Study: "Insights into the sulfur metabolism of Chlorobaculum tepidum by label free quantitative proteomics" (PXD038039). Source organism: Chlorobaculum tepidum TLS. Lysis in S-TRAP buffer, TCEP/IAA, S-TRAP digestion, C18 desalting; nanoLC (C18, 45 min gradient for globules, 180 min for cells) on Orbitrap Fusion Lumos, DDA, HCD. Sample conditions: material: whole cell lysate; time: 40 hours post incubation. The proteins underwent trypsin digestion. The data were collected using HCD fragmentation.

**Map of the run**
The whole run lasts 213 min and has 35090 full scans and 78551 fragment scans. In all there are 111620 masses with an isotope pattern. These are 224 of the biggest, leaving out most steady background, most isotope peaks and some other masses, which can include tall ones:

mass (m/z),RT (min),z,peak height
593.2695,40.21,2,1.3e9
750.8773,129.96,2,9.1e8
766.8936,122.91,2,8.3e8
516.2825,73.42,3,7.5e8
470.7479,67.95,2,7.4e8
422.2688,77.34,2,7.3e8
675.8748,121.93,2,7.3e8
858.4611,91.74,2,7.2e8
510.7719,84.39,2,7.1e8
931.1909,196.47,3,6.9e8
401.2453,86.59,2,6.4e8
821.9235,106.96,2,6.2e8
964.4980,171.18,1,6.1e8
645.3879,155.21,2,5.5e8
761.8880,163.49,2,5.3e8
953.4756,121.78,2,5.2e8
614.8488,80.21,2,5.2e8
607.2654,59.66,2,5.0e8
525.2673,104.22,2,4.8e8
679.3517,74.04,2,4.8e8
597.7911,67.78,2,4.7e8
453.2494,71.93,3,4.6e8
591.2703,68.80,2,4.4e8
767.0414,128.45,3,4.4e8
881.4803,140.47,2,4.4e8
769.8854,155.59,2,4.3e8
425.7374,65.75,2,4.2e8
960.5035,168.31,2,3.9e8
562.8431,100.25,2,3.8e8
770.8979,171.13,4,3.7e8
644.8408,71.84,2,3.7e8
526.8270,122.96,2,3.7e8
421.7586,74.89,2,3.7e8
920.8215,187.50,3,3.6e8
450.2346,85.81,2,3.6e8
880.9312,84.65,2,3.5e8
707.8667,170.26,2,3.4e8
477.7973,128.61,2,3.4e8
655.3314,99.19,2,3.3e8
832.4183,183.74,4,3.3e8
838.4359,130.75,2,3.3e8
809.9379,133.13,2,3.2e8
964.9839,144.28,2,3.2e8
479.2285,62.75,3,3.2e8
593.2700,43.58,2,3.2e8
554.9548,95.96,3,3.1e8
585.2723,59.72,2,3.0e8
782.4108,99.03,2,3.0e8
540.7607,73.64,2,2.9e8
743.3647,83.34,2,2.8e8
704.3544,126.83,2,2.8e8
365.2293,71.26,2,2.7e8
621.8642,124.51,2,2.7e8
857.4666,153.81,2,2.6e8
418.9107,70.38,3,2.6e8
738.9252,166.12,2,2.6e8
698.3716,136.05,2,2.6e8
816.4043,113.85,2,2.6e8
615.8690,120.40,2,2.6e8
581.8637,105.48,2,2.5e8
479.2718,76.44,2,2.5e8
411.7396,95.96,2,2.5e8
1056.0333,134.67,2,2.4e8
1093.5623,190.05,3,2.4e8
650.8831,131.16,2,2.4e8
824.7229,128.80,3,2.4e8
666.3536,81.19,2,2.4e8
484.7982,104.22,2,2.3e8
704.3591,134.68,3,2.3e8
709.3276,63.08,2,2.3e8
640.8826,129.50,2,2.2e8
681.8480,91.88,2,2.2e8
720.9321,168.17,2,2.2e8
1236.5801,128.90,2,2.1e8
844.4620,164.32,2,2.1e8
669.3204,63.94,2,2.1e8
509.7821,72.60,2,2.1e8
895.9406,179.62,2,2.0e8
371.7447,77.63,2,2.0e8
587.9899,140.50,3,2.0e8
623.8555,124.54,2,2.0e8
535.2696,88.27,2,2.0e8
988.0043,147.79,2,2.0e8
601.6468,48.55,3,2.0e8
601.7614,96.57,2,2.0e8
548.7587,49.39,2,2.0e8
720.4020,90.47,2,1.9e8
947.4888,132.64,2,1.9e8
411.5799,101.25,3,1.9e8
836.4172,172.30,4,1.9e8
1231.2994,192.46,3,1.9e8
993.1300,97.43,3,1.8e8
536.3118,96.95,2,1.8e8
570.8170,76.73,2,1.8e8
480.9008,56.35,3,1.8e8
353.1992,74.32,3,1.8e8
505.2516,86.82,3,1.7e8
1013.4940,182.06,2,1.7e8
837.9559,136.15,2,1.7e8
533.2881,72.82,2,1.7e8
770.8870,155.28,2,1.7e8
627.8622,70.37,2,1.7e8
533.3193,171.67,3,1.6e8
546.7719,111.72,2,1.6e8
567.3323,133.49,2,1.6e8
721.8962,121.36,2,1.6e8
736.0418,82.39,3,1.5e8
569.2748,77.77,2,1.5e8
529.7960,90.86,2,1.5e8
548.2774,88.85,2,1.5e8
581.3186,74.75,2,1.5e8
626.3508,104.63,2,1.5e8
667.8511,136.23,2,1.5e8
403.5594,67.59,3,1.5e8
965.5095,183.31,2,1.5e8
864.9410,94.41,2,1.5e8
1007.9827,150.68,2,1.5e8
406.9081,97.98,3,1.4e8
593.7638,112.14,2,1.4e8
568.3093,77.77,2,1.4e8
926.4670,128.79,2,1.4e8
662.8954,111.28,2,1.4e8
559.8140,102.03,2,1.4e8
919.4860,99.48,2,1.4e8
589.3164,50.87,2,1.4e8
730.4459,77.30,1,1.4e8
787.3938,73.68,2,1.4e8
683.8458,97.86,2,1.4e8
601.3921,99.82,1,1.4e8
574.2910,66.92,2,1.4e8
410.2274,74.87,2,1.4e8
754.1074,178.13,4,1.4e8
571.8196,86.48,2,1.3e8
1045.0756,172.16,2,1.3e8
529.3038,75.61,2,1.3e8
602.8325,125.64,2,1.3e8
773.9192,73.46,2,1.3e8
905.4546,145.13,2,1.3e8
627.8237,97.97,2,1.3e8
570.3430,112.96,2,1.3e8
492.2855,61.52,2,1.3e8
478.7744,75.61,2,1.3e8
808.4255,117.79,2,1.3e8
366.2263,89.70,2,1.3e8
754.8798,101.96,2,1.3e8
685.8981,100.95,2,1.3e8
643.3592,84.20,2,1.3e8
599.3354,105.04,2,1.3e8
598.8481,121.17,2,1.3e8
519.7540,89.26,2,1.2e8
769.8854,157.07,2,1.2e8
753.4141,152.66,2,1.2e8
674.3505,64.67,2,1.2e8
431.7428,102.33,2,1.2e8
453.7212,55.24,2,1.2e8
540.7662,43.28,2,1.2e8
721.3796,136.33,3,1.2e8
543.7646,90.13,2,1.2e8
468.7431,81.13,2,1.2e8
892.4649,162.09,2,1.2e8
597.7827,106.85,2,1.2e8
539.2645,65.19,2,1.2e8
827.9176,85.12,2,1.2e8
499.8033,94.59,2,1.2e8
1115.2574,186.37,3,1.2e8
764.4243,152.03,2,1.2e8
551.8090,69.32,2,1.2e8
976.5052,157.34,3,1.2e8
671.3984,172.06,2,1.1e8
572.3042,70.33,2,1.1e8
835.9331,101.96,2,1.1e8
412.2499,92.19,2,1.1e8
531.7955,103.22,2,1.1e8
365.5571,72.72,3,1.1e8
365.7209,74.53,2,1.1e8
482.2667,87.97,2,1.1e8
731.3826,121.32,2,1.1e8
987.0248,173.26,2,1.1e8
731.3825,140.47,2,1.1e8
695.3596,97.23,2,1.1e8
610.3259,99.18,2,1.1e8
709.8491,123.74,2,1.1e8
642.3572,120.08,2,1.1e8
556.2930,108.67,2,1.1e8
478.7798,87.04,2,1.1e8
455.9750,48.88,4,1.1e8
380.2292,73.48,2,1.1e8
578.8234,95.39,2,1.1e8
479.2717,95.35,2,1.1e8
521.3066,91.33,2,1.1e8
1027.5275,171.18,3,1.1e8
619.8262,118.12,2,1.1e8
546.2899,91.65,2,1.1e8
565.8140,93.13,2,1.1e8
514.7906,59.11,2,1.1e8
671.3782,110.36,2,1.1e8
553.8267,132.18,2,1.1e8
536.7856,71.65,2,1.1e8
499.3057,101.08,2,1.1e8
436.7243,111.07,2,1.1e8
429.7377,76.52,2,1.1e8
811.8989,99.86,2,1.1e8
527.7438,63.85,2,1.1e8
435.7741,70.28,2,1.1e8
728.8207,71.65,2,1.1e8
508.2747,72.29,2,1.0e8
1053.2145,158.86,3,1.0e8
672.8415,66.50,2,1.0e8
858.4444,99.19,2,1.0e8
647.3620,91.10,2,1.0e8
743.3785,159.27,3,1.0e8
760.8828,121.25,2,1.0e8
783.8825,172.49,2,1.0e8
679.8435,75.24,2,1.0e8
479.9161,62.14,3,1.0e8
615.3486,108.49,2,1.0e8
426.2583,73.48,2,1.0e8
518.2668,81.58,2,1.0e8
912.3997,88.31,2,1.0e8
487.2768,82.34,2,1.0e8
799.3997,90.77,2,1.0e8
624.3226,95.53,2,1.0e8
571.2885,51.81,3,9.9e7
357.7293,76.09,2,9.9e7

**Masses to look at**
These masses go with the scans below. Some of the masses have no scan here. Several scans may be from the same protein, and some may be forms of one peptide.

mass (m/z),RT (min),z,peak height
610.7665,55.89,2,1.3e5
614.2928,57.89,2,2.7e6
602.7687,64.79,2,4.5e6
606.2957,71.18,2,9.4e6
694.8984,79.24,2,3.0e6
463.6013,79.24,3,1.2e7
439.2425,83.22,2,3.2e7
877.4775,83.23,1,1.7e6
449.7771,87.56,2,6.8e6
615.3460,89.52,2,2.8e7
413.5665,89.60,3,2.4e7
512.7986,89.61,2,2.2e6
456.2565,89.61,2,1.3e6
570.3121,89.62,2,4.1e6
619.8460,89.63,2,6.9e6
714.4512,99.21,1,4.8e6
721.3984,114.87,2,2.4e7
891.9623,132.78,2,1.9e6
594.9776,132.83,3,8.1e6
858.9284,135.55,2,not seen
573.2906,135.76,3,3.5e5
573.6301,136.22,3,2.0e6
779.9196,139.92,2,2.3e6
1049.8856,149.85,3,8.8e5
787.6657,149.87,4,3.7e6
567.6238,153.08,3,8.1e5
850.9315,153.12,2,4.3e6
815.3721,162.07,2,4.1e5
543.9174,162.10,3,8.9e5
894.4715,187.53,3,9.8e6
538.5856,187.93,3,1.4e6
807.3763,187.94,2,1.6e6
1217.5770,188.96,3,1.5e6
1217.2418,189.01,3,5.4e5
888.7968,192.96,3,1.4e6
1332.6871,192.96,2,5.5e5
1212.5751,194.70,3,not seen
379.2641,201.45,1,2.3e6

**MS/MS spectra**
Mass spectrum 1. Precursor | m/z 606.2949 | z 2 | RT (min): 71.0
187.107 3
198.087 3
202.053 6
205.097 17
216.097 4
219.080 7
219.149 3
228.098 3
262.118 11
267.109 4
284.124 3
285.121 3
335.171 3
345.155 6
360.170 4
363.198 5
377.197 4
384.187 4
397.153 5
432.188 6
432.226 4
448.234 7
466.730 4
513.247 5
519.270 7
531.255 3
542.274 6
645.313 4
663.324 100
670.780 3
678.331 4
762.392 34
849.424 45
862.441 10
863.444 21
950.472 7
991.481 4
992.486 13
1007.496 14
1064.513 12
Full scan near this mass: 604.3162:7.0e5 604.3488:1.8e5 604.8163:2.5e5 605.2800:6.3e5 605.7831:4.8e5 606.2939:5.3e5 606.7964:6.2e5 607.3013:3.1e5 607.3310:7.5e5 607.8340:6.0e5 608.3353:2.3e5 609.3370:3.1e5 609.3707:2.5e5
Explained peaks: y7 663.324; y9 849.424; y8 762.392; b2 205.097; y11 1007.496; y12 1064.513; b3 262.118; y5 519.270; y10 950.472; y4 448.234; b4-H2O 345.155; b5-H2O 432.188; internal GGT 216.097; y3 377.197; y7-H2O 645.313; y10-H2O²⁺ 466.730; y3-NH3 360.170; internal SV 187.107; b6-H2O 531.255; internal GGT-H2O 198.087
Interpretation: FGGTSVGSAAAMR [confident]
Source protein: Aspartokinase (lysC, Q8KG73)

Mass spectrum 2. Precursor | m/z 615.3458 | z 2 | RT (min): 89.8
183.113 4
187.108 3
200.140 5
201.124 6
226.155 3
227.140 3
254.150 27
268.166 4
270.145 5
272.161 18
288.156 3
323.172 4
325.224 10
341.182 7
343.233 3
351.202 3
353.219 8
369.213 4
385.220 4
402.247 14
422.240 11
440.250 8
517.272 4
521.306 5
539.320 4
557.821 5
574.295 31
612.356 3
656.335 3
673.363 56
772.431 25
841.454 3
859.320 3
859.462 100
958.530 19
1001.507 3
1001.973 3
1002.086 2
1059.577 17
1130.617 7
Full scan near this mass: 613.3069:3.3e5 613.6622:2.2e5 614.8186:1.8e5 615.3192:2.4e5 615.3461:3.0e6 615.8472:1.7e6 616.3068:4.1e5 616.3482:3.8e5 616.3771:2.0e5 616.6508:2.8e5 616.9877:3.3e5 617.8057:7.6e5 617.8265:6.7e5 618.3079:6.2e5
Explained peaks: y8 859.462; y6 673.363; y5 574.295; b3-H2O 254.150; y7 772.431; y9 958.530; b3 272.161; y10 1059.577; y3 402.247; b5-H2O 440.250; b4-H2O 353.219; y11 1130.617; internal TV 201.124; internal TVS-H2O 270.145; b6-H2O 539.320; internal TV-H2O 183.113; y4 517.272; y3-NH3 385.220; y8-H2O 841.454; internal VS 187.108; internal TVS 288.156; y6-NH3 656.335
Interpretation: VATVSVVGDNLR [confident]
Source protein: Aspartokinase (lysC, Q8KG73)

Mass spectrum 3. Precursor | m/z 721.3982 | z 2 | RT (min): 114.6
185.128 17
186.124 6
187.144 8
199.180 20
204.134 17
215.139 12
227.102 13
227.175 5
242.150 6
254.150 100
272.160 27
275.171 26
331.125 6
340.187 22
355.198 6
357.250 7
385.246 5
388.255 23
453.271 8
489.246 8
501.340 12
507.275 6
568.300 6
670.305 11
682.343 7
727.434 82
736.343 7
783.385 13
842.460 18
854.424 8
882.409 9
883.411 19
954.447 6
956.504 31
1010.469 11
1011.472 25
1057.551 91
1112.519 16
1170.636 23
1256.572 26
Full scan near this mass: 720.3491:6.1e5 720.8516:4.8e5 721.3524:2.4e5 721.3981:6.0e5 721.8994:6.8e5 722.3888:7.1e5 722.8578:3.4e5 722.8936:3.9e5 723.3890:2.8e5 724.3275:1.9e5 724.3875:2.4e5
Explained peaks: b3-H2O 254.150; y10 1057.551; y7 727.434; y9 956.504; b3 272.160; y3 275.171; y4 388.255; y11 1170.636; internal PEL 340.187; internal LI-CO 199.180; y8 842.460; y2 204.134; internal LA 185.128; internal PE 227.102; internal TL 215.139; y5 501.340; internal PELL 453.271; internal TL-CO 187.144; a4 357.250; internal LAG 242.150; internal TND 331.125; y2-H2O 186.124; internal LI 227.175; b4 385.246
Interpretation: GTLITNDPELLAGK [confident]
Source protein: Aspartokinase (lysC, Q8KG73)

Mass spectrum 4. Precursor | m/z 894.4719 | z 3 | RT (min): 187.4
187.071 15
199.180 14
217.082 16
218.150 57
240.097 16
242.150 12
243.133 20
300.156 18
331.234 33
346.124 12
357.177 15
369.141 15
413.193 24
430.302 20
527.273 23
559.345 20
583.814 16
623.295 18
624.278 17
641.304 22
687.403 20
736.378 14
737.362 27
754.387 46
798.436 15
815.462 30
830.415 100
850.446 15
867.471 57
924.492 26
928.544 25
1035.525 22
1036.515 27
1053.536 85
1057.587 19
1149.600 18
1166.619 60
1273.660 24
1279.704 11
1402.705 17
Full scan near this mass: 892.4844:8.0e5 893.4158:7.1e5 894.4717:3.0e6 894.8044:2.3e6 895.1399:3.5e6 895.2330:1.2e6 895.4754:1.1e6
Explained peaks: b9 1053.536; b10 1166.619; b7 867.471; y2 218.150; b6 754.387; y3 331.234; y7 815.462; b9-NH3 1036.515; b6-NH3 737.362; b8 924.492; y8 928.544; y11 1273.660; b3 413.193; b9²⁺ 527.273; b5 641.304; b9-H2O 1035.525; internal EL 243.133; y6 687.403; y4 430.302; y5 559.345; y9 1057.587; b10-NH3 1149.600; b5-H2O 623.295; internal IGE 300.156; y12 1402.705; b5-NH3 624.278; internal ES 217.082; b10²⁺ 583.814; y7-NH3 798.436; internal GE 187.071; b7-NH3 850.446; internal QEV 357.177; b6-H2O 736.378; internal LQ 242.150; internal ESE 346.124; b11 1279.704
Interpretation: QFHLDLIGELIESEELQQEVIAK [confident]
Source protein: Aspartokinase (lysC, Q8KG73)

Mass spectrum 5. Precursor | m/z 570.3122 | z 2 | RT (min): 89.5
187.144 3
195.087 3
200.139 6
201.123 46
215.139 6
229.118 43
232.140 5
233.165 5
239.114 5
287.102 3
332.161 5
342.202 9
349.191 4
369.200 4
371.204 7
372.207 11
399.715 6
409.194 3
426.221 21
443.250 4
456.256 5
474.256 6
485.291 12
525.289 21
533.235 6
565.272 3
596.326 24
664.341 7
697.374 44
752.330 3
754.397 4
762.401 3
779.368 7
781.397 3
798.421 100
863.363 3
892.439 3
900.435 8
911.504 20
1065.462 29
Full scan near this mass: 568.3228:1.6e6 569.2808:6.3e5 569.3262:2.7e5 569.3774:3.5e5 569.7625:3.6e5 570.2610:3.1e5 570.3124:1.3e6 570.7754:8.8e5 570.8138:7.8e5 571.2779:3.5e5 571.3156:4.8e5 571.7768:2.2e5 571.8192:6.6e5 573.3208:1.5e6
Explained peaks: y8 798.421; a2 201.123; y7 697.374; b2 229.118; y6 596.326; y4 426.221; y5 525.289; y9 911.504; b3 342.202; b10-H2O²⁺ 474.256; y8²⁺ 399.715; internal IT 215.139; y9²⁺ 456.256; y2 232.140; y7²⁺ 349.191; b4 443.250; y3 369.200; internal GH 195.087; internal IT-CO 187.144; y4-NH3 409.194; y8-NH3 781.397
Interpretation: DLITTAVGHGR [confident]
Source protein: Iron-sulfur cluster-binding protein, gltD family (CT2247, Q8KAB6)

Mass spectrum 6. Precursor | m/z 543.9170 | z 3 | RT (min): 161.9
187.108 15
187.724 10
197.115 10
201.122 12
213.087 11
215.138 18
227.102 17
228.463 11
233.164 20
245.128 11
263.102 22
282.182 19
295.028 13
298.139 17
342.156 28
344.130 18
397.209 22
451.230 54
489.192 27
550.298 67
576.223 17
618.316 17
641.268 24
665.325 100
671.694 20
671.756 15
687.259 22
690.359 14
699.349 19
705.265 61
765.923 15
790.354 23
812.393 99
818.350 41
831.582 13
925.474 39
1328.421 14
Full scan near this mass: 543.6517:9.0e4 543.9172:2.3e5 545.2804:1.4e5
Explained peaks: y5 665.325; y6 812.393; y4 550.298; b6 705.265; y3 451.230; b7 818.350; y7 925.474; b3 342.156; b4 489.192; b6-CH4SO 641.268; a7 790.354; b6-H2O 687.259; internal FD 263.102; b6-H2O²⁺ 344.130; b5 576.223
Interpretation: HGFM(ox)SELFDVFER [confident]
Source protein: Aspartokinase (lysC, Q8KG73)

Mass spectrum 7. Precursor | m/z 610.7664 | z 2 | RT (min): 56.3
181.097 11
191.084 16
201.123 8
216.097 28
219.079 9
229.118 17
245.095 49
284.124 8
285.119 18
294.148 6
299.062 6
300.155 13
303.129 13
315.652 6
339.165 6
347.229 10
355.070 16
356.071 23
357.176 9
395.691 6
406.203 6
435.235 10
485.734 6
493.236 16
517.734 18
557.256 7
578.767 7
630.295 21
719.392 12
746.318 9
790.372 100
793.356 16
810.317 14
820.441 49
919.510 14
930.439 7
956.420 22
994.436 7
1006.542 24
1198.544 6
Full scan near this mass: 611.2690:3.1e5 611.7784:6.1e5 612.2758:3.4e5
Explained peaks: y6 790.372; y8²⁺ 517.734; y3 435.235; b3 284.124; p-CH4SO²⁺ 578.767; y8-CH4SO²⁺ 485.734; y6²⁺ 395.691
Interpretation: GEPM(ox)PEEPYR [fairly confident]
Source protein: Iron-sulfur cluster-binding protein, gltD family (CT2247, Q8KAB6)
Likely co-fragmented peptide: M(ox)AEGQTEIYYHSGSSR, 3+, precursor 611.27. Ions: b2 219.079; y4 406.203; y5 493.236; y6 630.295; y7 793.356; y8 956.420; y10 1198.544

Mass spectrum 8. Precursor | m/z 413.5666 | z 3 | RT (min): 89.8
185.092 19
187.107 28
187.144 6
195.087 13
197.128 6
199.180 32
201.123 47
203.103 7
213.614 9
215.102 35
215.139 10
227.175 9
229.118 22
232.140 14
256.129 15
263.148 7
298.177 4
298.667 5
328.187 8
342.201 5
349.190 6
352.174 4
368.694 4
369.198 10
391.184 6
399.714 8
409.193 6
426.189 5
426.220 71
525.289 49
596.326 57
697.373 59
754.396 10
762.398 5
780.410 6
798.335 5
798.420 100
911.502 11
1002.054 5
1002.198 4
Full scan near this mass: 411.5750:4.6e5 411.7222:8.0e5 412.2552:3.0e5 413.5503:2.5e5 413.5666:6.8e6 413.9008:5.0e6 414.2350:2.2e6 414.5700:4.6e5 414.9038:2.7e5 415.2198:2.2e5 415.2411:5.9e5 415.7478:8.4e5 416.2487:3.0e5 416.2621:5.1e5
Compared with scan 5, this peptide measures about 99.07 Da heavier. The two peak together, so the shorter may have broken off the longer in the ion source. The peaks in common include that scan's y4, y5, y6, y7, y7²⁺, y8, y8²⁺ and y9. Shifted by that mass: scan 5's b2 to 328.187 (b3 here).
Explained peaks: y8 798.420; y4 426.220; y7 697.373; y6 596.326; y5 525.289; internal DL-CO 201.123; b2 215.102; internal LI-CO 199.180; a2 187.107; internal DL 229.118; internal TT-H2O 185.092; y2 232.140; internal GH 195.087; y9 911.502; internal IT 215.139; y3 369.198; y4²⁺ 213.614; internal LI 227.175; b3 328.187; y8²⁺ 399.714; internal TT 203.103; y5²⁺ 263.148; internal IT-H2O 197.128; y7²⁺ 349.190; y4-NH3 409.193; internal IT-CO 187.144; y8-H2O 780.410; y6²⁺ 298.667; y10³⁺ 342.201; y3-NH3 352.174
Interpretation: VDLITTAVGHGR [confident]
Source protein: Iron-sulfur cluster-binding protein, gltD family (CT2247, Q8KAB6)

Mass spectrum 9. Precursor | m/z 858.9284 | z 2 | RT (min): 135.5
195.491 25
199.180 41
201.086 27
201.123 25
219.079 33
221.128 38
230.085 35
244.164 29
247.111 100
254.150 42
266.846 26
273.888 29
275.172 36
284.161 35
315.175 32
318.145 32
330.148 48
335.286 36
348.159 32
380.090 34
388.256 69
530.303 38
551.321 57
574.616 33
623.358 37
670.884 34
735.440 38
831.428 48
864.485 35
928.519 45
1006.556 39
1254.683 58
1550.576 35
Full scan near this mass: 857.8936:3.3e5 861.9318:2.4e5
Explained peaks: b2 247.111; y4 388.256; y5 551.321; b3-H2O 330.148; y10 1006.556; y7 735.440; y3 275.172; b3-CH4SO 284.161; y8 864.485; b3 348.159; y2-NH3 201.123
Interpretation: VM(ox)TFSEAAELAYLGAK [confident]
Source protein: Aspartokinase (lysC, Q8KG73)

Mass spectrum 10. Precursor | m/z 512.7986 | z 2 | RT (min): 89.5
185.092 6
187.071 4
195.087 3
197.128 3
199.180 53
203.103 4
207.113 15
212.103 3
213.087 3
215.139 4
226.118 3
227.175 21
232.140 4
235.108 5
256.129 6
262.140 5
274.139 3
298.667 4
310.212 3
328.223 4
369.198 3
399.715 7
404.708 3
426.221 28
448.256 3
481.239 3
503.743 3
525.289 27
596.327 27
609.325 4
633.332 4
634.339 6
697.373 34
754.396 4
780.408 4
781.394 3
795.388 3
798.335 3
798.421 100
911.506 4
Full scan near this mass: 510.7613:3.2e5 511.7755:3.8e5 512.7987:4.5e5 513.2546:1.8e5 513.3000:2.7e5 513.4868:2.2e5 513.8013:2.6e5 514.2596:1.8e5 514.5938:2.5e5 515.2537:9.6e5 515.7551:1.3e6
Compared with scan 5, this peptide measures about 115.03 Da lighter. The two peak together, so the shorter may have broken off the longer in the ion source. The peaks in common include scan 5's y3, y4, y5, y6, y7, y8, y8²⁺ and y9. Moved by the same mass: scan 5's b3 to 227.175 (b2 here), b4 to 328.223 (b3 here).
Explained peaks: y8 798.421; a2 199.180; y7 697.373; y4 426.221; y5 525.289; y6 596.327; b2 227.175; y8²⁺ 399.715; internal TT-H2O 185.092; internal TTA-H2O 256.129; y8-H2O 780.408; internal IT 215.139; y9 911.506; y2 232.140; y6²⁺ 298.667; b3 328.223; internal TT 203.103; y3 369.198; internal TTA 274.139; b3-H2O 310.212; internal GH 195.087; y8-NH3 781.394; internal IT-H2O 197.128
Interpretation: LITTAVGHGR [confident]
Source protein: Iron-sulfur cluster-binding protein, gltD family (CT2247, Q8KAB6)

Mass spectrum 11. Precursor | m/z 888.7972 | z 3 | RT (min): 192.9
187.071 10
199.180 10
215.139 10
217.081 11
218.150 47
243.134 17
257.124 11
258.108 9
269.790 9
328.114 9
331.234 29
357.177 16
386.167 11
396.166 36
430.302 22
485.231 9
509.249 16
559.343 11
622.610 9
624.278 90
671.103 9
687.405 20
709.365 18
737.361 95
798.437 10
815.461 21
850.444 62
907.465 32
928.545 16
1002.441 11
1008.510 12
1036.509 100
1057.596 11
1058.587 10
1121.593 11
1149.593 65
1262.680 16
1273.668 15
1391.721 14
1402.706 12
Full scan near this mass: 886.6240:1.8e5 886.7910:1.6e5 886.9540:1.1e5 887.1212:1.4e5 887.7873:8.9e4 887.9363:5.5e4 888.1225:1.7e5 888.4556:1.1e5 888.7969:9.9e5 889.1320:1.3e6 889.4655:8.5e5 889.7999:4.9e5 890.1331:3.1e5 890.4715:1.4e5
Against scan 4, this peptide measures about 17.02 Da lighter. Recurring here: scan 4's y4, y5, y6, y7, y8, y9, y11 and y12. Shifted by that mass: scan 4's b3 to 396.166, b5 to 624.278, b6 to 737.361, b7 to 850.444, b8 to 907.465.
Explained peaks: b9 1036.509; b6 737.361; b5 624.278; b10 1149.593; b7 850.444; y2 218.150; b3 396.166; b8 907.465; y3 331.234; y4 430.302; y7 815.461; y6 687.405; a6 709.365; internal EL 243.134; y8 928.545; b4 509.249; b11 1262.680; internal QEV 357.177; y11 1273.668; b12 1391.721; a9 1008.510; y12 1402.706; y5 559.343; a10 1121.593; y9 1057.596; internal QQE 386.167; internal ES 217.081; internal QQ 257.124; y7-NH3 798.437; internal EL-CO 215.139; internal GE 187.071; internal QE 258.108
Interpretation: (pyro)-QFHLDLIGELIESEELQQEVIAK [confident]
Source protein: Aspartokinase (lysC, Q8KG73)

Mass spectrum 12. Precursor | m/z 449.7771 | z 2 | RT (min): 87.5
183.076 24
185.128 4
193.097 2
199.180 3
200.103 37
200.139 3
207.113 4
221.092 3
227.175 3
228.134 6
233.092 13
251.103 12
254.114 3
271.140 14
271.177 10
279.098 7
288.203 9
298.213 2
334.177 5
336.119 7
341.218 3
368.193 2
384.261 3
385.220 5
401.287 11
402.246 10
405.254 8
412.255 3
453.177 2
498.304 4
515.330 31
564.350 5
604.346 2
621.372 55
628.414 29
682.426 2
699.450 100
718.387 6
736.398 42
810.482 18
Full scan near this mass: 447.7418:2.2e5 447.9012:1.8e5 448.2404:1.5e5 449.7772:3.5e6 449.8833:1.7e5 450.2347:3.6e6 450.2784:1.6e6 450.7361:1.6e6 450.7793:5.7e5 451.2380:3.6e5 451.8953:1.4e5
Explained peaks: y6 699.450; b2 200.103; y4 515.330; y5 628.414; b2-NH3 183.076; y7-NH3 810.482; b3 271.140; y2-NH3 271.177; y3 402.246; y2 288.203; internal LN 228.134; y3-NH3 385.220; y4-NH3 498.304; internal AI 185.128; internal LN-CO 200.139; internal AILN 412.255; internal ILN 341.218; internal IL-CO 199.180; b3-NH3 254.114; internal IL 227.175; y6-NH3 682.426; internal AIL 298.213
Interpretation: AQAILNIR [confident]
Source protein: Aspartokinase (lysC, Q8KG73)
Likely co-fragmented peptide: YDGYLLR, 2+, precursor 450.23. Ions: b2 279.098; b3 336.119; y3 401.287; y4 564.350; y5 621.372; y6 736.398

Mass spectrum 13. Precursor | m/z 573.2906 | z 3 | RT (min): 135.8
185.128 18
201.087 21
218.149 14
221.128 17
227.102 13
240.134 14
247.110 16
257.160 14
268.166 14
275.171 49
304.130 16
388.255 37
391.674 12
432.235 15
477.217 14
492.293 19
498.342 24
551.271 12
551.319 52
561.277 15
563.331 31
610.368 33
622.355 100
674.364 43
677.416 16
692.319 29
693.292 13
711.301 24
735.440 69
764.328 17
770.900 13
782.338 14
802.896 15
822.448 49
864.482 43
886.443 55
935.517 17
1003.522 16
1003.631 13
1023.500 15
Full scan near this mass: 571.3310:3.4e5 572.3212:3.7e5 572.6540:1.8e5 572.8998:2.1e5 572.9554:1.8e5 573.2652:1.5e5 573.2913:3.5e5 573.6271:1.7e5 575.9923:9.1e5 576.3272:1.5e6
Explained peaks: y6 622.355; y7 735.440; y5 551.319; y3 275.171; y8 864.482; y4 388.255; b6 711.301; internal EA 201.087; internal LA 185.128; b7-H2O 764.328; y9 935.517; b2 247.110; y2 218.149; b7 782.338; y3-H2O 257.160; b4-H2O 477.217; b6-H2O 693.292
Interpretation: VM(ox)TFSEAAELAYLGAK selected as M+1 [confident]
Source protein: Aspartokinase (lysC, Q8KG73)

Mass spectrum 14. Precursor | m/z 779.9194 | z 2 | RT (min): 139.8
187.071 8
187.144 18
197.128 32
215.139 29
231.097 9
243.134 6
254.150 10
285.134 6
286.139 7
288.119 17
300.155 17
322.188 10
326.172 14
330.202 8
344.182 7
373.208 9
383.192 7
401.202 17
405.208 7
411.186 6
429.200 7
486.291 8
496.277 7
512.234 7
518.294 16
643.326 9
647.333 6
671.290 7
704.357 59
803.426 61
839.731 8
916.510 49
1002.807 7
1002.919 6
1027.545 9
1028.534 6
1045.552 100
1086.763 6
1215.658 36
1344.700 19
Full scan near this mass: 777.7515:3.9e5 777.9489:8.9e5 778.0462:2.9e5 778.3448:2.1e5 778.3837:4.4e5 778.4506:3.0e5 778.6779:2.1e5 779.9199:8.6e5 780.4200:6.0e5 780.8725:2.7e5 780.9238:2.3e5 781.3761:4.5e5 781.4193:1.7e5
Explained peaks: y9 1045.552; y7 803.426; y6 704.357; y8 916.510; y11 1215.658; b2-H2O 197.128; b2 215.139; y12 1344.700; a2 187.144; internal EGI 300.155; internal TEG 288.119; b4 401.202; y4 518.294; b3-H2O 326.172; a4 373.208; internal TE 231.097; y9-H2O 1027.545; b6 643.326; internal EG 187.071; b4-H2O 383.192; internal EGIE 429.200; b5-H2O 496.277; b3 344.182; internal VGE 286.139; y3 405.208; y5 647.333; internal IE 243.134; y9-NH3 1028.534
Interpretation: LTEGIEIVGELTER [confident]
Source protein: Aspartokinase (lysC, Q8KG73)

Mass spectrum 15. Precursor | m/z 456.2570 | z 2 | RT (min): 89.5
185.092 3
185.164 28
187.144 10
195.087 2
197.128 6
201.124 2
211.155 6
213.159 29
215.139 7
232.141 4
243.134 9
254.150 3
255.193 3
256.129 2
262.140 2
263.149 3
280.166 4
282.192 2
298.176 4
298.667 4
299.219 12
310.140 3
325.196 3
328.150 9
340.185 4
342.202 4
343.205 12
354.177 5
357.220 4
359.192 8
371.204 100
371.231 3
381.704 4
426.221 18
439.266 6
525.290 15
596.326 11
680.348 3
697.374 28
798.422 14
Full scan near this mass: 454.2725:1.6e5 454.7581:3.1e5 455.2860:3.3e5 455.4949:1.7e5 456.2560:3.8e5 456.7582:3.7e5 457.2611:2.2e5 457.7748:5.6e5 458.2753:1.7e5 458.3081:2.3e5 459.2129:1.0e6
Against scan 10, the neutral mass is about 113.08 Da lighter. The two peak together, so the shorter may have broken off the longer in the ion source. Shared peaks include scan 10's y2, y4, y5, y6, y6²⁺, y7 and y8. Moved by the same mass: that scan's b3 to 215.139 (b2 here).
Explained peaks: y7 697.374; y4 426.221; y5 525.290; y8 798.422; y6 596.326; a2 187.144; b2 215.139; b2-H2O 197.128; b3-H2O 298.176; y6²⁺ 298.667; y7-H2O²⁺ 340.185; y2 232.141; y5²⁺ 263.149; y7-NH3 680.348
Interpretation: ITTAVGHGR [confident]
Source protein: Iron-sulfur cluster-binding protein, gltD family (CT2247, Q8KAB6)

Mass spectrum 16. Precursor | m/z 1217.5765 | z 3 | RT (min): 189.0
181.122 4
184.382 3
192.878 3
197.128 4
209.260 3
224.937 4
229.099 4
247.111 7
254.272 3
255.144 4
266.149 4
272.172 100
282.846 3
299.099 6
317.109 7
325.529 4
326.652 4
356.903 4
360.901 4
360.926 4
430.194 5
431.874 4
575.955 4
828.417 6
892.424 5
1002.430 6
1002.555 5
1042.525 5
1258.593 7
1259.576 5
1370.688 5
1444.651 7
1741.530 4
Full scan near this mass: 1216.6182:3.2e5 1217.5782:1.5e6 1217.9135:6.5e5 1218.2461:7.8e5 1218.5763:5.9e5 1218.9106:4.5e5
Explained peaks: y2 272.172; y12-CH4SO 1258.593; internal VM(ox) 247.111; b4 317.109; y8-CH4SO 828.417; b4-H2O 299.099; b5 430.194; y8 892.424; y2-NH3 255.144
Interpretation: GGSDLSAALFGAWLHSESIEIWTDVDGVM(ox)TTDPR selected as M+1 [tentative]
Source protein: Aspartokinase (lysC, Q8KG73), if the peptide is right

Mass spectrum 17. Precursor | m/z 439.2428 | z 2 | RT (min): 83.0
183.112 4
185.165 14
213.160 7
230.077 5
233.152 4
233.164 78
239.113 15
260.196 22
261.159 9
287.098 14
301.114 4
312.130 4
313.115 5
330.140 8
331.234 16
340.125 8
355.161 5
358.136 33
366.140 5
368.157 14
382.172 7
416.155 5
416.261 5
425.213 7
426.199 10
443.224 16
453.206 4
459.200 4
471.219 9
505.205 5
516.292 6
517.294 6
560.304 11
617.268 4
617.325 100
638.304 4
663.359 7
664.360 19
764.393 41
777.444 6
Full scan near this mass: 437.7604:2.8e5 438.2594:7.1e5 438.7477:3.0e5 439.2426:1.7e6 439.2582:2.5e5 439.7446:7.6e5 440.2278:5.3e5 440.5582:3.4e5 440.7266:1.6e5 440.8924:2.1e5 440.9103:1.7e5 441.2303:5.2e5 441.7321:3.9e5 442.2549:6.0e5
Explained peaks: y7 617.325; a2 233.164; y8 764.393; y2 260.196; y3 331.234; internal GGGD 287.098; y6 560.304; b2 261.159; internal GGD 230.077; internal GGDA 301.114
Interpretation: LFGGGDALK [confident]
Source protein: Iron-sulfur cluster-binding protein, gltD family (CT2247, Q8KAB6)

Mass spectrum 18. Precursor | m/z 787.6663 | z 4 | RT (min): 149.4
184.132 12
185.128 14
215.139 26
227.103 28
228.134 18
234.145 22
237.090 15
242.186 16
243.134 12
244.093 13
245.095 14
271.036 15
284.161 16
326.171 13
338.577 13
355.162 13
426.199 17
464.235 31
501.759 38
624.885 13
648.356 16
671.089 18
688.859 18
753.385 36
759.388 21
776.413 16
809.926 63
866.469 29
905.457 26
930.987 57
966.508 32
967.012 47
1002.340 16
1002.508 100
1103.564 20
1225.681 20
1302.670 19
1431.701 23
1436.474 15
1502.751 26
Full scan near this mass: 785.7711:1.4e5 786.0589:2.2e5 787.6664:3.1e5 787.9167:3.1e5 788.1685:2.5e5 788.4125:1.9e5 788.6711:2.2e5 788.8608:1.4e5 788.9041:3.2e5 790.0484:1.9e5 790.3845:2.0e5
Explained peaks: y9 1002.508; b15²⁺ 809.926; b17²⁺ 930.987; b18²⁺ M+1 967.012; y9²⁺ 501.759; b14²⁺ 753.385; b18²⁺ 966.508; y4 464.235; b16²⁺ 866.469; internal PE 227.103; internal LT 215.139; y8 905.457; y2 234.145; y7-NH3 759.388; y10 1103.564; b13²⁺ 688.859; internal PEQA 426.199; y7 776.413; y6 648.356; b3-H2O 284.161; internal IK 242.186; internal AL 185.128; internal PEV 326.171; internal PEQ 355.162; internal EL 243.134
Interpretation: TSIKPEVVVGNHDELLEALTPEQAITESK [fairly confident]
Source protein: Iron-sulfur cluster-binding protein, gltD family (CT2247, Q8KAB6)

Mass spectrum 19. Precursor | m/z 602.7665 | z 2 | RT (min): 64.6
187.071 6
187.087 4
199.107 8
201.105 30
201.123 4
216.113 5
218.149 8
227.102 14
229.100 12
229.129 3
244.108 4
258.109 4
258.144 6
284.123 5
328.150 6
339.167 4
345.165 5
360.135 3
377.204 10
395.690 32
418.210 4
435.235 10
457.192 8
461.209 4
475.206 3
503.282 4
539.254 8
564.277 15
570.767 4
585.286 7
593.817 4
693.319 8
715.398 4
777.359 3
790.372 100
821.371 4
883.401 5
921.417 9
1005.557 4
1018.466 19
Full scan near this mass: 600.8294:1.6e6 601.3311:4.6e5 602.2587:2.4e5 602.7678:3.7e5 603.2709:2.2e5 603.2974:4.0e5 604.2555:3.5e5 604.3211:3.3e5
Relative to scan 7, this peptide measures about 16.00 Da lighter. The peaks in common include that scan's b3, y3, y6 and y6²⁺.
Explained peaks: y6 790.372; y6²⁺ 395.690; internal PM-CO 201.105; y8 1018.466; y4 564.277; internal EP 227.102; internal PM 229.100; y3 435.235; y7 921.417; y5 693.319; internal EP-CO 199.107; b2 187.071; b3 284.123; y7²⁺ 461.209; y3-NH3 418.210
Interpretation: GEPMPEEPYR [confident]
Source protein: Iron-sulfur cluster-binding protein, gltD family (CT2247, Q8KAB6)

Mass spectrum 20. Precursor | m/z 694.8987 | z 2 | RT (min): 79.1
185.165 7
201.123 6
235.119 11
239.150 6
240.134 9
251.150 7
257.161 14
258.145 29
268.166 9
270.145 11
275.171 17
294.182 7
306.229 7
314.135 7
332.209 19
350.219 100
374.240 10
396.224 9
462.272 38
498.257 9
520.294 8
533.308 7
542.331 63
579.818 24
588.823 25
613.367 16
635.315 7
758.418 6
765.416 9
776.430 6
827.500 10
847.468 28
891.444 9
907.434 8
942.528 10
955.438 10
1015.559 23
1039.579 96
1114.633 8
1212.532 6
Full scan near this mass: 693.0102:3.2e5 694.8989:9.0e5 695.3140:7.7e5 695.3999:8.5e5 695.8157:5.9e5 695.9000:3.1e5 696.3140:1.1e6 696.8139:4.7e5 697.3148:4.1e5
Explained peaks: b3 350.219; y10 1039.579; y5 542.331; y2-NH3 258.145; b8 847.468; y11²⁺ 588.823; y11-H2O²⁺ 579.818; b10 1015.559; b3-H2O 332.209; y2 275.171; y6 613.367; y2-H2O 257.161; internal HP 235.119; y8 827.500; y9 942.528; y3 374.240; internal PDTIA 498.257; internal APA 240.134; internal PAV 268.166; internal PAVQ 396.224; b11 1114.633; y10²⁺ 520.294; internal LH 251.150; internal PDT 314.135; a2 185.165; b7 776.430; b7-H2O 758.418
Interpretation: VLHPDTIAPAVQK [confident]
Source protein: Aspartokinase (lysC, Q8KG73)

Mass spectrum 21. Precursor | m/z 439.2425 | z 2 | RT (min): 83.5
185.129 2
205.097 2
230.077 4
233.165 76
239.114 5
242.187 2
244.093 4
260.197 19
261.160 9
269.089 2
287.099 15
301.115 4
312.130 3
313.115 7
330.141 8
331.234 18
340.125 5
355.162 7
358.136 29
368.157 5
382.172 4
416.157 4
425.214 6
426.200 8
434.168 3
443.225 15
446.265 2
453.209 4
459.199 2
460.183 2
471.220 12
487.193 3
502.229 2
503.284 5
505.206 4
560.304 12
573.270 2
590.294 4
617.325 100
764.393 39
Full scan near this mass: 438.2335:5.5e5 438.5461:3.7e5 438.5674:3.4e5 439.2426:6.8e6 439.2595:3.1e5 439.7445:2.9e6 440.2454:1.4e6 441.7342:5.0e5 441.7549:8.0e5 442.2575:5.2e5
Same precursor as scan 17. The peaks in common include scan 17's b2, y2, y3, y6, y7 and y8.
Explained peaks: y7 617.325; a2 233.165; y8 764.393; y2 260.197; y3 331.234; internal GGGD 287.099; y6 560.304; b2 261.160; y5 503.284; internal GDA 244.093; internal GGDA 301.115; internal GGD 230.077; internal FG 205.097; y2-H2O 242.187; y4 446.265; internal AL 185.129
Interpretation: LFGGGDALK [confident]
Source protein: Iron-sulfur cluster-binding protein, gltD family (CT2247, Q8KAB6)

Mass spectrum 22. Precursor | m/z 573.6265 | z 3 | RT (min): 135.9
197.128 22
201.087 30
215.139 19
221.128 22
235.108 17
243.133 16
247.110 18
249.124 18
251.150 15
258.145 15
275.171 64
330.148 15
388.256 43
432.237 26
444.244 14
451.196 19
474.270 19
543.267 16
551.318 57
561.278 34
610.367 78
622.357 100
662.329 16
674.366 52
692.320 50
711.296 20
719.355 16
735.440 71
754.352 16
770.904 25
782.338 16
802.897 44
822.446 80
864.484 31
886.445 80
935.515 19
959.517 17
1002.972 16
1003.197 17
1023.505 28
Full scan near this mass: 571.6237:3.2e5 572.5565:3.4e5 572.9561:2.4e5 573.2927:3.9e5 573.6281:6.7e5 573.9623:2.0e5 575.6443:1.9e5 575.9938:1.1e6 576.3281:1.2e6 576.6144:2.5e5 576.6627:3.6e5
Explained peaks: y6 622.357; y7 735.440; y3 275.171; y5 551.318; y4 388.256; y8 864.484; b6 711.296; y9 935.515; b2 247.110; b7 782.338; y3-NH3 258.145; b3-H2O 330.148
Interpretation: VM(ox)TFSEAAELAYLGAK selected as M+2 [confident]
Source protein: Aspartokinase (lysC, Q8KG73)

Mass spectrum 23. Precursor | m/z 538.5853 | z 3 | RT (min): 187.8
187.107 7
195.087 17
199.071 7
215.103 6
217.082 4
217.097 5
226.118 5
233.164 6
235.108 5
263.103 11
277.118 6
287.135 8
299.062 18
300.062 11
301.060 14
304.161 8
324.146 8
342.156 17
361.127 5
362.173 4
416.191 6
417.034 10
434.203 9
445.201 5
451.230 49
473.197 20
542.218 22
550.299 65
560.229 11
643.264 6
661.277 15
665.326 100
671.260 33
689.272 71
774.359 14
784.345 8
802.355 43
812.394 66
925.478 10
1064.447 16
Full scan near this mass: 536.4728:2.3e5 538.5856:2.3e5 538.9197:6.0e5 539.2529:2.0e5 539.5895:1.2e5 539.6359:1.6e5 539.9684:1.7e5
Against scan 6, the neutral mass is about 16.00 Da lighter. Recurring here: scan 6's b3, y3, y4, y5, y6 and y7. Moved by the same mass: scan 6's b4 to 473.197, b5 to 560.229, b6 to 689.272, b7 to 802.355.
Explained peaks: y5 665.326; b6 689.272; y6 812.394; y4 550.299; y3 451.230; b7 802.355; b6-H2O 671.260; b5-H2O 542.218; b4 473.197; b3 342.156; b2 195.087; b9 1064.447; a6 661.277; a7 774.359; b5 560.229; internal FD 263.103; y7 925.478; y3-NH3 434.203; y2 304.161; b3-H2O 324.146; b7-H2O 784.345; y2-NH3 287.135; internal DV-CO 187.107; internal SE-H2O 199.071; internal FE 277.118; internal DV 215.103; internal FD-CO 235.108; a4 445.201; y3²⁺ 226.118; internal FDV 362.173; internal SE 217.082
Interpretation: HGFMSELFDVFER [confident]
Source protein: Aspartokinase (lysC, Q8KG73)

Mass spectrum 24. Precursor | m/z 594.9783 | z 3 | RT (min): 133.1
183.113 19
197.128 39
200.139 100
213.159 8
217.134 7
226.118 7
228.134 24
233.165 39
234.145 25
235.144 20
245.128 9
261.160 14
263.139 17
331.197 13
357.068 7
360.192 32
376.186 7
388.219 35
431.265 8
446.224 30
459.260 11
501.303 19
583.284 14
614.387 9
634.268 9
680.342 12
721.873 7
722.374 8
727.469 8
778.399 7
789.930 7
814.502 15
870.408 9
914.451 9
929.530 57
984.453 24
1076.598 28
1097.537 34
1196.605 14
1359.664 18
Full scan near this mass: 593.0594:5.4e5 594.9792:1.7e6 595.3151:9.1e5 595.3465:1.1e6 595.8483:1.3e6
Explained peaks: a2 200.139; internal PV 197.128; y9 1097.537; internal PVY 360.192; y4 446.224; y2 234.145; b2 228.134; y8 984.453; internal VY-CO 235.144; y11 1359.664; internal VY 263.139; y5 583.284; y10 1196.605; y11²⁺ 680.342; internal PVYV 459.260; y7 870.408; internal VL 213.159; y13²⁺ 778.399
Interpretation: NIPVYVLNTWHPDSK [confident]
Source protein: Aspartokinase (lysC, Q8KG73)
Likely co-fragmented peptide: IFDSLIIGPSK, 2+, precursor 595.35. Ions: b2 261.160; y3 331.197; b3 376.186; y4 388.219; y5 501.303; y6 614.387; y7 727.469; y8 814.502; y9 929.530; y10 1076.598

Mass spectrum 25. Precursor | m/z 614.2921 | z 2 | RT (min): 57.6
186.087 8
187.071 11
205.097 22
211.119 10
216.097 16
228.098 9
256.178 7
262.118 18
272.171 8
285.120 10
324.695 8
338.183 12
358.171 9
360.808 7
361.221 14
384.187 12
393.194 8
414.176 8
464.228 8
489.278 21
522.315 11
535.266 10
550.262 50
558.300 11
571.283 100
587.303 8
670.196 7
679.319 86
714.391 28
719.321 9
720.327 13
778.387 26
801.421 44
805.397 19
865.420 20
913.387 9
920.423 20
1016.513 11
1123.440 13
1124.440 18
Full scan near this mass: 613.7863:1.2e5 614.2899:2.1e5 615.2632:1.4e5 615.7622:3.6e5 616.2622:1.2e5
Against scan 1, the neutral mass is about 15.99 Da heavier. The peaks in common include scan 1's b2 and b3. Moved by the same mass: that scan's y3 to 393.194, y4 to 464.228, y5 to 535.266, y7 to 679.319, y8 to 778.387.
Explained peaks: y7 679.319; y9-CH4SO 801.421; y8-CH4SO 714.391; y8 778.387; b2 205.097; y9 865.420; b3 262.118; internal GGT 216.097; y12-CH4SO 1016.513; y6-CH4SO 558.300; y5 535.266; y3 393.194; y4 464.228
Interpretation: FGGTSVGSAAAM(ox)R [confident]
Source protein: Aspartokinase (lysC, Q8KG73)

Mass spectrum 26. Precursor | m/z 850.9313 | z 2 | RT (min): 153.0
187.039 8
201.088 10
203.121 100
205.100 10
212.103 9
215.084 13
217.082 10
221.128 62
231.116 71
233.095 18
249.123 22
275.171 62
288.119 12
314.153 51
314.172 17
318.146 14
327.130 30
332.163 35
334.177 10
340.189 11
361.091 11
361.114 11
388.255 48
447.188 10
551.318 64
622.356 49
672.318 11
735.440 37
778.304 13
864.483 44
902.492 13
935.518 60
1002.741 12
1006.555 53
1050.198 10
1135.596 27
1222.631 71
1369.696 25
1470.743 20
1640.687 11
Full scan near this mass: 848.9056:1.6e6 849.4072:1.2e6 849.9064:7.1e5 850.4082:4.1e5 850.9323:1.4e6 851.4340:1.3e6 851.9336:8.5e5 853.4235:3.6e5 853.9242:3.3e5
Relative to scan 9, this peptide measures about 15.99 Da lighter. Shared peaks include scan 9's y3, y4, y5, y7, y8 and y10. Shifted by that mass: that scan's b2 to 231.116, b3 to 332.163.
Explained peaks: a2 203.121; b2 231.116; y12 1222.631; y5 551.318; internal TF-CO 221.128; y3 275.171; y9 935.518; y10 1006.555; b3-H2O 314.153; y6 622.356; y4 388.255; y8 864.483; y7 735.440; b3 332.163; y11 1135.596; y13 1369.696; internal TF 249.123; y14 1470.743; internal MT 233.095; internal AEL 314.172; internal MT-H2O 215.084; internal SEA 288.119; internal EA 201.088; internal SE 217.082; internal YLG 334.177; internal MT-CO 205.100
Interpretation: VMTFSEAAELAYLGAK [confident]
Source protein: Aspartokinase (lysC, Q8KG73)

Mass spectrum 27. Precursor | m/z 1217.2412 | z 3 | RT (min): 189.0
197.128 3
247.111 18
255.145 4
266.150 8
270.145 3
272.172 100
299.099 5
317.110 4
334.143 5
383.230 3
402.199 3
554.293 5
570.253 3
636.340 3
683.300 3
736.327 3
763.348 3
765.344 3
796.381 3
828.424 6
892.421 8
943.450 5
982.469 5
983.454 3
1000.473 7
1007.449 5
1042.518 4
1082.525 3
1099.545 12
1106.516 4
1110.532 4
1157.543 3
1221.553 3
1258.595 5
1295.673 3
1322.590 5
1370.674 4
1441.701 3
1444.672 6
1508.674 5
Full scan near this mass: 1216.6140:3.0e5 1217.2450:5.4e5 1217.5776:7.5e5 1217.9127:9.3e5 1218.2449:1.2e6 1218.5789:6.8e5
Explained peaks: y2 272.172; internal VM(ox) 247.111; y8 892.421; y8-CH4SO 828.424; y13-CH4SO 1444.672; y9 1007.449; y13 1508.674; b4-H2O 299.099; y12-CH4SO 1258.595; y9-CH4SO 943.450; y12 1322.590; y10 1106.516; y2-NH3 255.145; b4 317.110; y10-CH4SO 1042.518; y11 1221.553; b7-H2O 570.253; y11-CH4SO 1157.543; y6 736.327
Interpretation: GGSDLSAALFGAWLHSESIEIWTDVDGVM(ox)TTDPR [fairly confident]
Source protein: Aspartokinase (lysC, Q8KG73)

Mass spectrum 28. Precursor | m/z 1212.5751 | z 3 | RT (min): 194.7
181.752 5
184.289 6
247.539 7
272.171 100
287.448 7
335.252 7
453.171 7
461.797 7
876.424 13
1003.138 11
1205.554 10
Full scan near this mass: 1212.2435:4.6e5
Explained peaks: y2 272.171; y8 876.424; y11 1205.554
Interpretation: GGSDLSAALFGAWLHSESIEIWTDVDGVMTTDPR selected as M+2 [tentative]
Source protein: Aspartokinase (lysC, Q8KG73), if the peptide is right

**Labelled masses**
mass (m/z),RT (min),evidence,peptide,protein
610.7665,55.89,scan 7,GEPM(ox)PEEPYR,"Iron-sulfur cluster-binding protein, gltD family (Q8KAB6)"
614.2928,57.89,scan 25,FGGTSVGSAAAM(ox)R,lysC
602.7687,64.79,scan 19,GEPMPEEPYR,"Iron-sulfur cluster-binding protein, gltD family (Q8KAB6)"
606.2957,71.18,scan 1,FGGTSVGSAAAMR,lysC
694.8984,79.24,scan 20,VLHPDTIAPAVQK,lysC
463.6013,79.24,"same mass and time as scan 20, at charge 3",VLHPDTIAPAVQK,lysC
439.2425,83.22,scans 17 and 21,LFGGGDALK,"Iron-sulfur cluster-binding protein, gltD family (Q8KAB6)"
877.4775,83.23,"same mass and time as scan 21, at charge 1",LFGGGDALK,"Iron-sulfur cluster-binding protein, gltD family (Q8KAB6)"
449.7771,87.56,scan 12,AQAILNIR,lysC
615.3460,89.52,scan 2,VATVSVVGDNLR,lysC
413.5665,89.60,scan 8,VDLITTAVGHGR,"Iron-sulfur cluster-binding protein, gltD family (Q8KAB6)"
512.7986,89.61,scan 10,LITTAVGHGR,"Iron-sulfur cluster-binding protein, gltD family (Q8KAB6)"
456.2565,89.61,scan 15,ITTAVGHGR,"Iron-sulfur cluster-binding protein, gltD family (Q8KAB6)"
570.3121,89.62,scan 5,DLITTAVGHGR,"Iron-sulfur cluster-binding protein, gltD family (Q8KAB6)"
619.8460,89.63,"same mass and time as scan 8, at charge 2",VDLITTAVGHGR,"Iron-sulfur cluster-binding protein, gltD family (Q8KAB6)"
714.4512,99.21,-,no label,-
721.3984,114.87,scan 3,GTLITNDPELLAGK,lysC
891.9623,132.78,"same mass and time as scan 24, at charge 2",NIPVYVLNTWHPDSK,lysC
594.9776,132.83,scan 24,NIPVYVLNTWHPDSK,lysC
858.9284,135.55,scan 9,VM(ox)TFSEAAELAYLGAK,lysC
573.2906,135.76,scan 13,VM(ox)TFSEAAELAYLGAK selected as M+1,lysC
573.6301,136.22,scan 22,VM(ox)TFSEAAELAYLGAK selected as M+2,lysC
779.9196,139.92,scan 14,LTEGIEIVGELTER,lysC
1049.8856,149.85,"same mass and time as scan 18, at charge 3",TSIKPEVVVGNHDELLEALTPEQAITESK,"Iron-sulfur cluster-binding protein, gltD family (Q8KAB6)"
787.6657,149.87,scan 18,TSIKPEVVVGNHDELLEALTPEQAITESK,"Iron-sulfur cluster-binding protein, gltD family (Q8KAB6)"
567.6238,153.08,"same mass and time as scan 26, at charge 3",VMTFSEAAELAYLGAK,lysC
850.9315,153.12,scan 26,VMTFSEAAELAYLGAK,lysC
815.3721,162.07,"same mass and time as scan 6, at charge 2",HGFM(ox)SELFDVFER,lysC
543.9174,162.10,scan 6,HGFM(ox)SELFDVFER,lysC
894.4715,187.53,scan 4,QFHLDLIGELIESEELQQEVIAK,lysC
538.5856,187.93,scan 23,HGFMSELFDVFER,lysC
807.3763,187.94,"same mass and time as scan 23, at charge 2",HGFMSELFDVFER,lysC
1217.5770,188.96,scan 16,GGSDLSAALFGAWLHSESIEIWTDVDGVM(ox)TTDPR selected as M+1 (uncertain),"lysC, if the peptide is right"
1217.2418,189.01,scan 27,GGSDLSAALFGAWLHSESIEIWTDVDGVM(ox)TTDPR,lysC
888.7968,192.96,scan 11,(pyro)-QFHLDLIGELIESEELQQEVIAK,lysC
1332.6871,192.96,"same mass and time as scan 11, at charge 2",(pyro)-QFHLDLIGELIESEELQQEVIAK,lysC
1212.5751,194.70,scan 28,GGSDLSAALFGAWLHSESIEIWTDVDGVMTTDPR selected as M+2 (uncertain),"lysC, if the peptide is right"
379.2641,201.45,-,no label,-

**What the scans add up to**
- Scans 1, 2, 3, 4, 6, 9, 11, 12, 13, 14, 20, 22, 23, 24, 25, 26 and 27: 11 peptides of Aspartokinase (lysC, Q8KG73). These scans cover residues 6-18, 71-93, 104-117, 208-241, 251-308, 322-329, 337-349 and 393-404 of its 470 residues. Scans 16 and 28 may belong here too.
- Scans 5, 7, 8, 10, 15, 17, 18, 19 and 21: 7 peptides of Iron-sulfur cluster-binding protein, gltD family (CT2247, Q8KAB6). These scans cover residues 421-441, 453-462 and 484-512 of its 577 residues.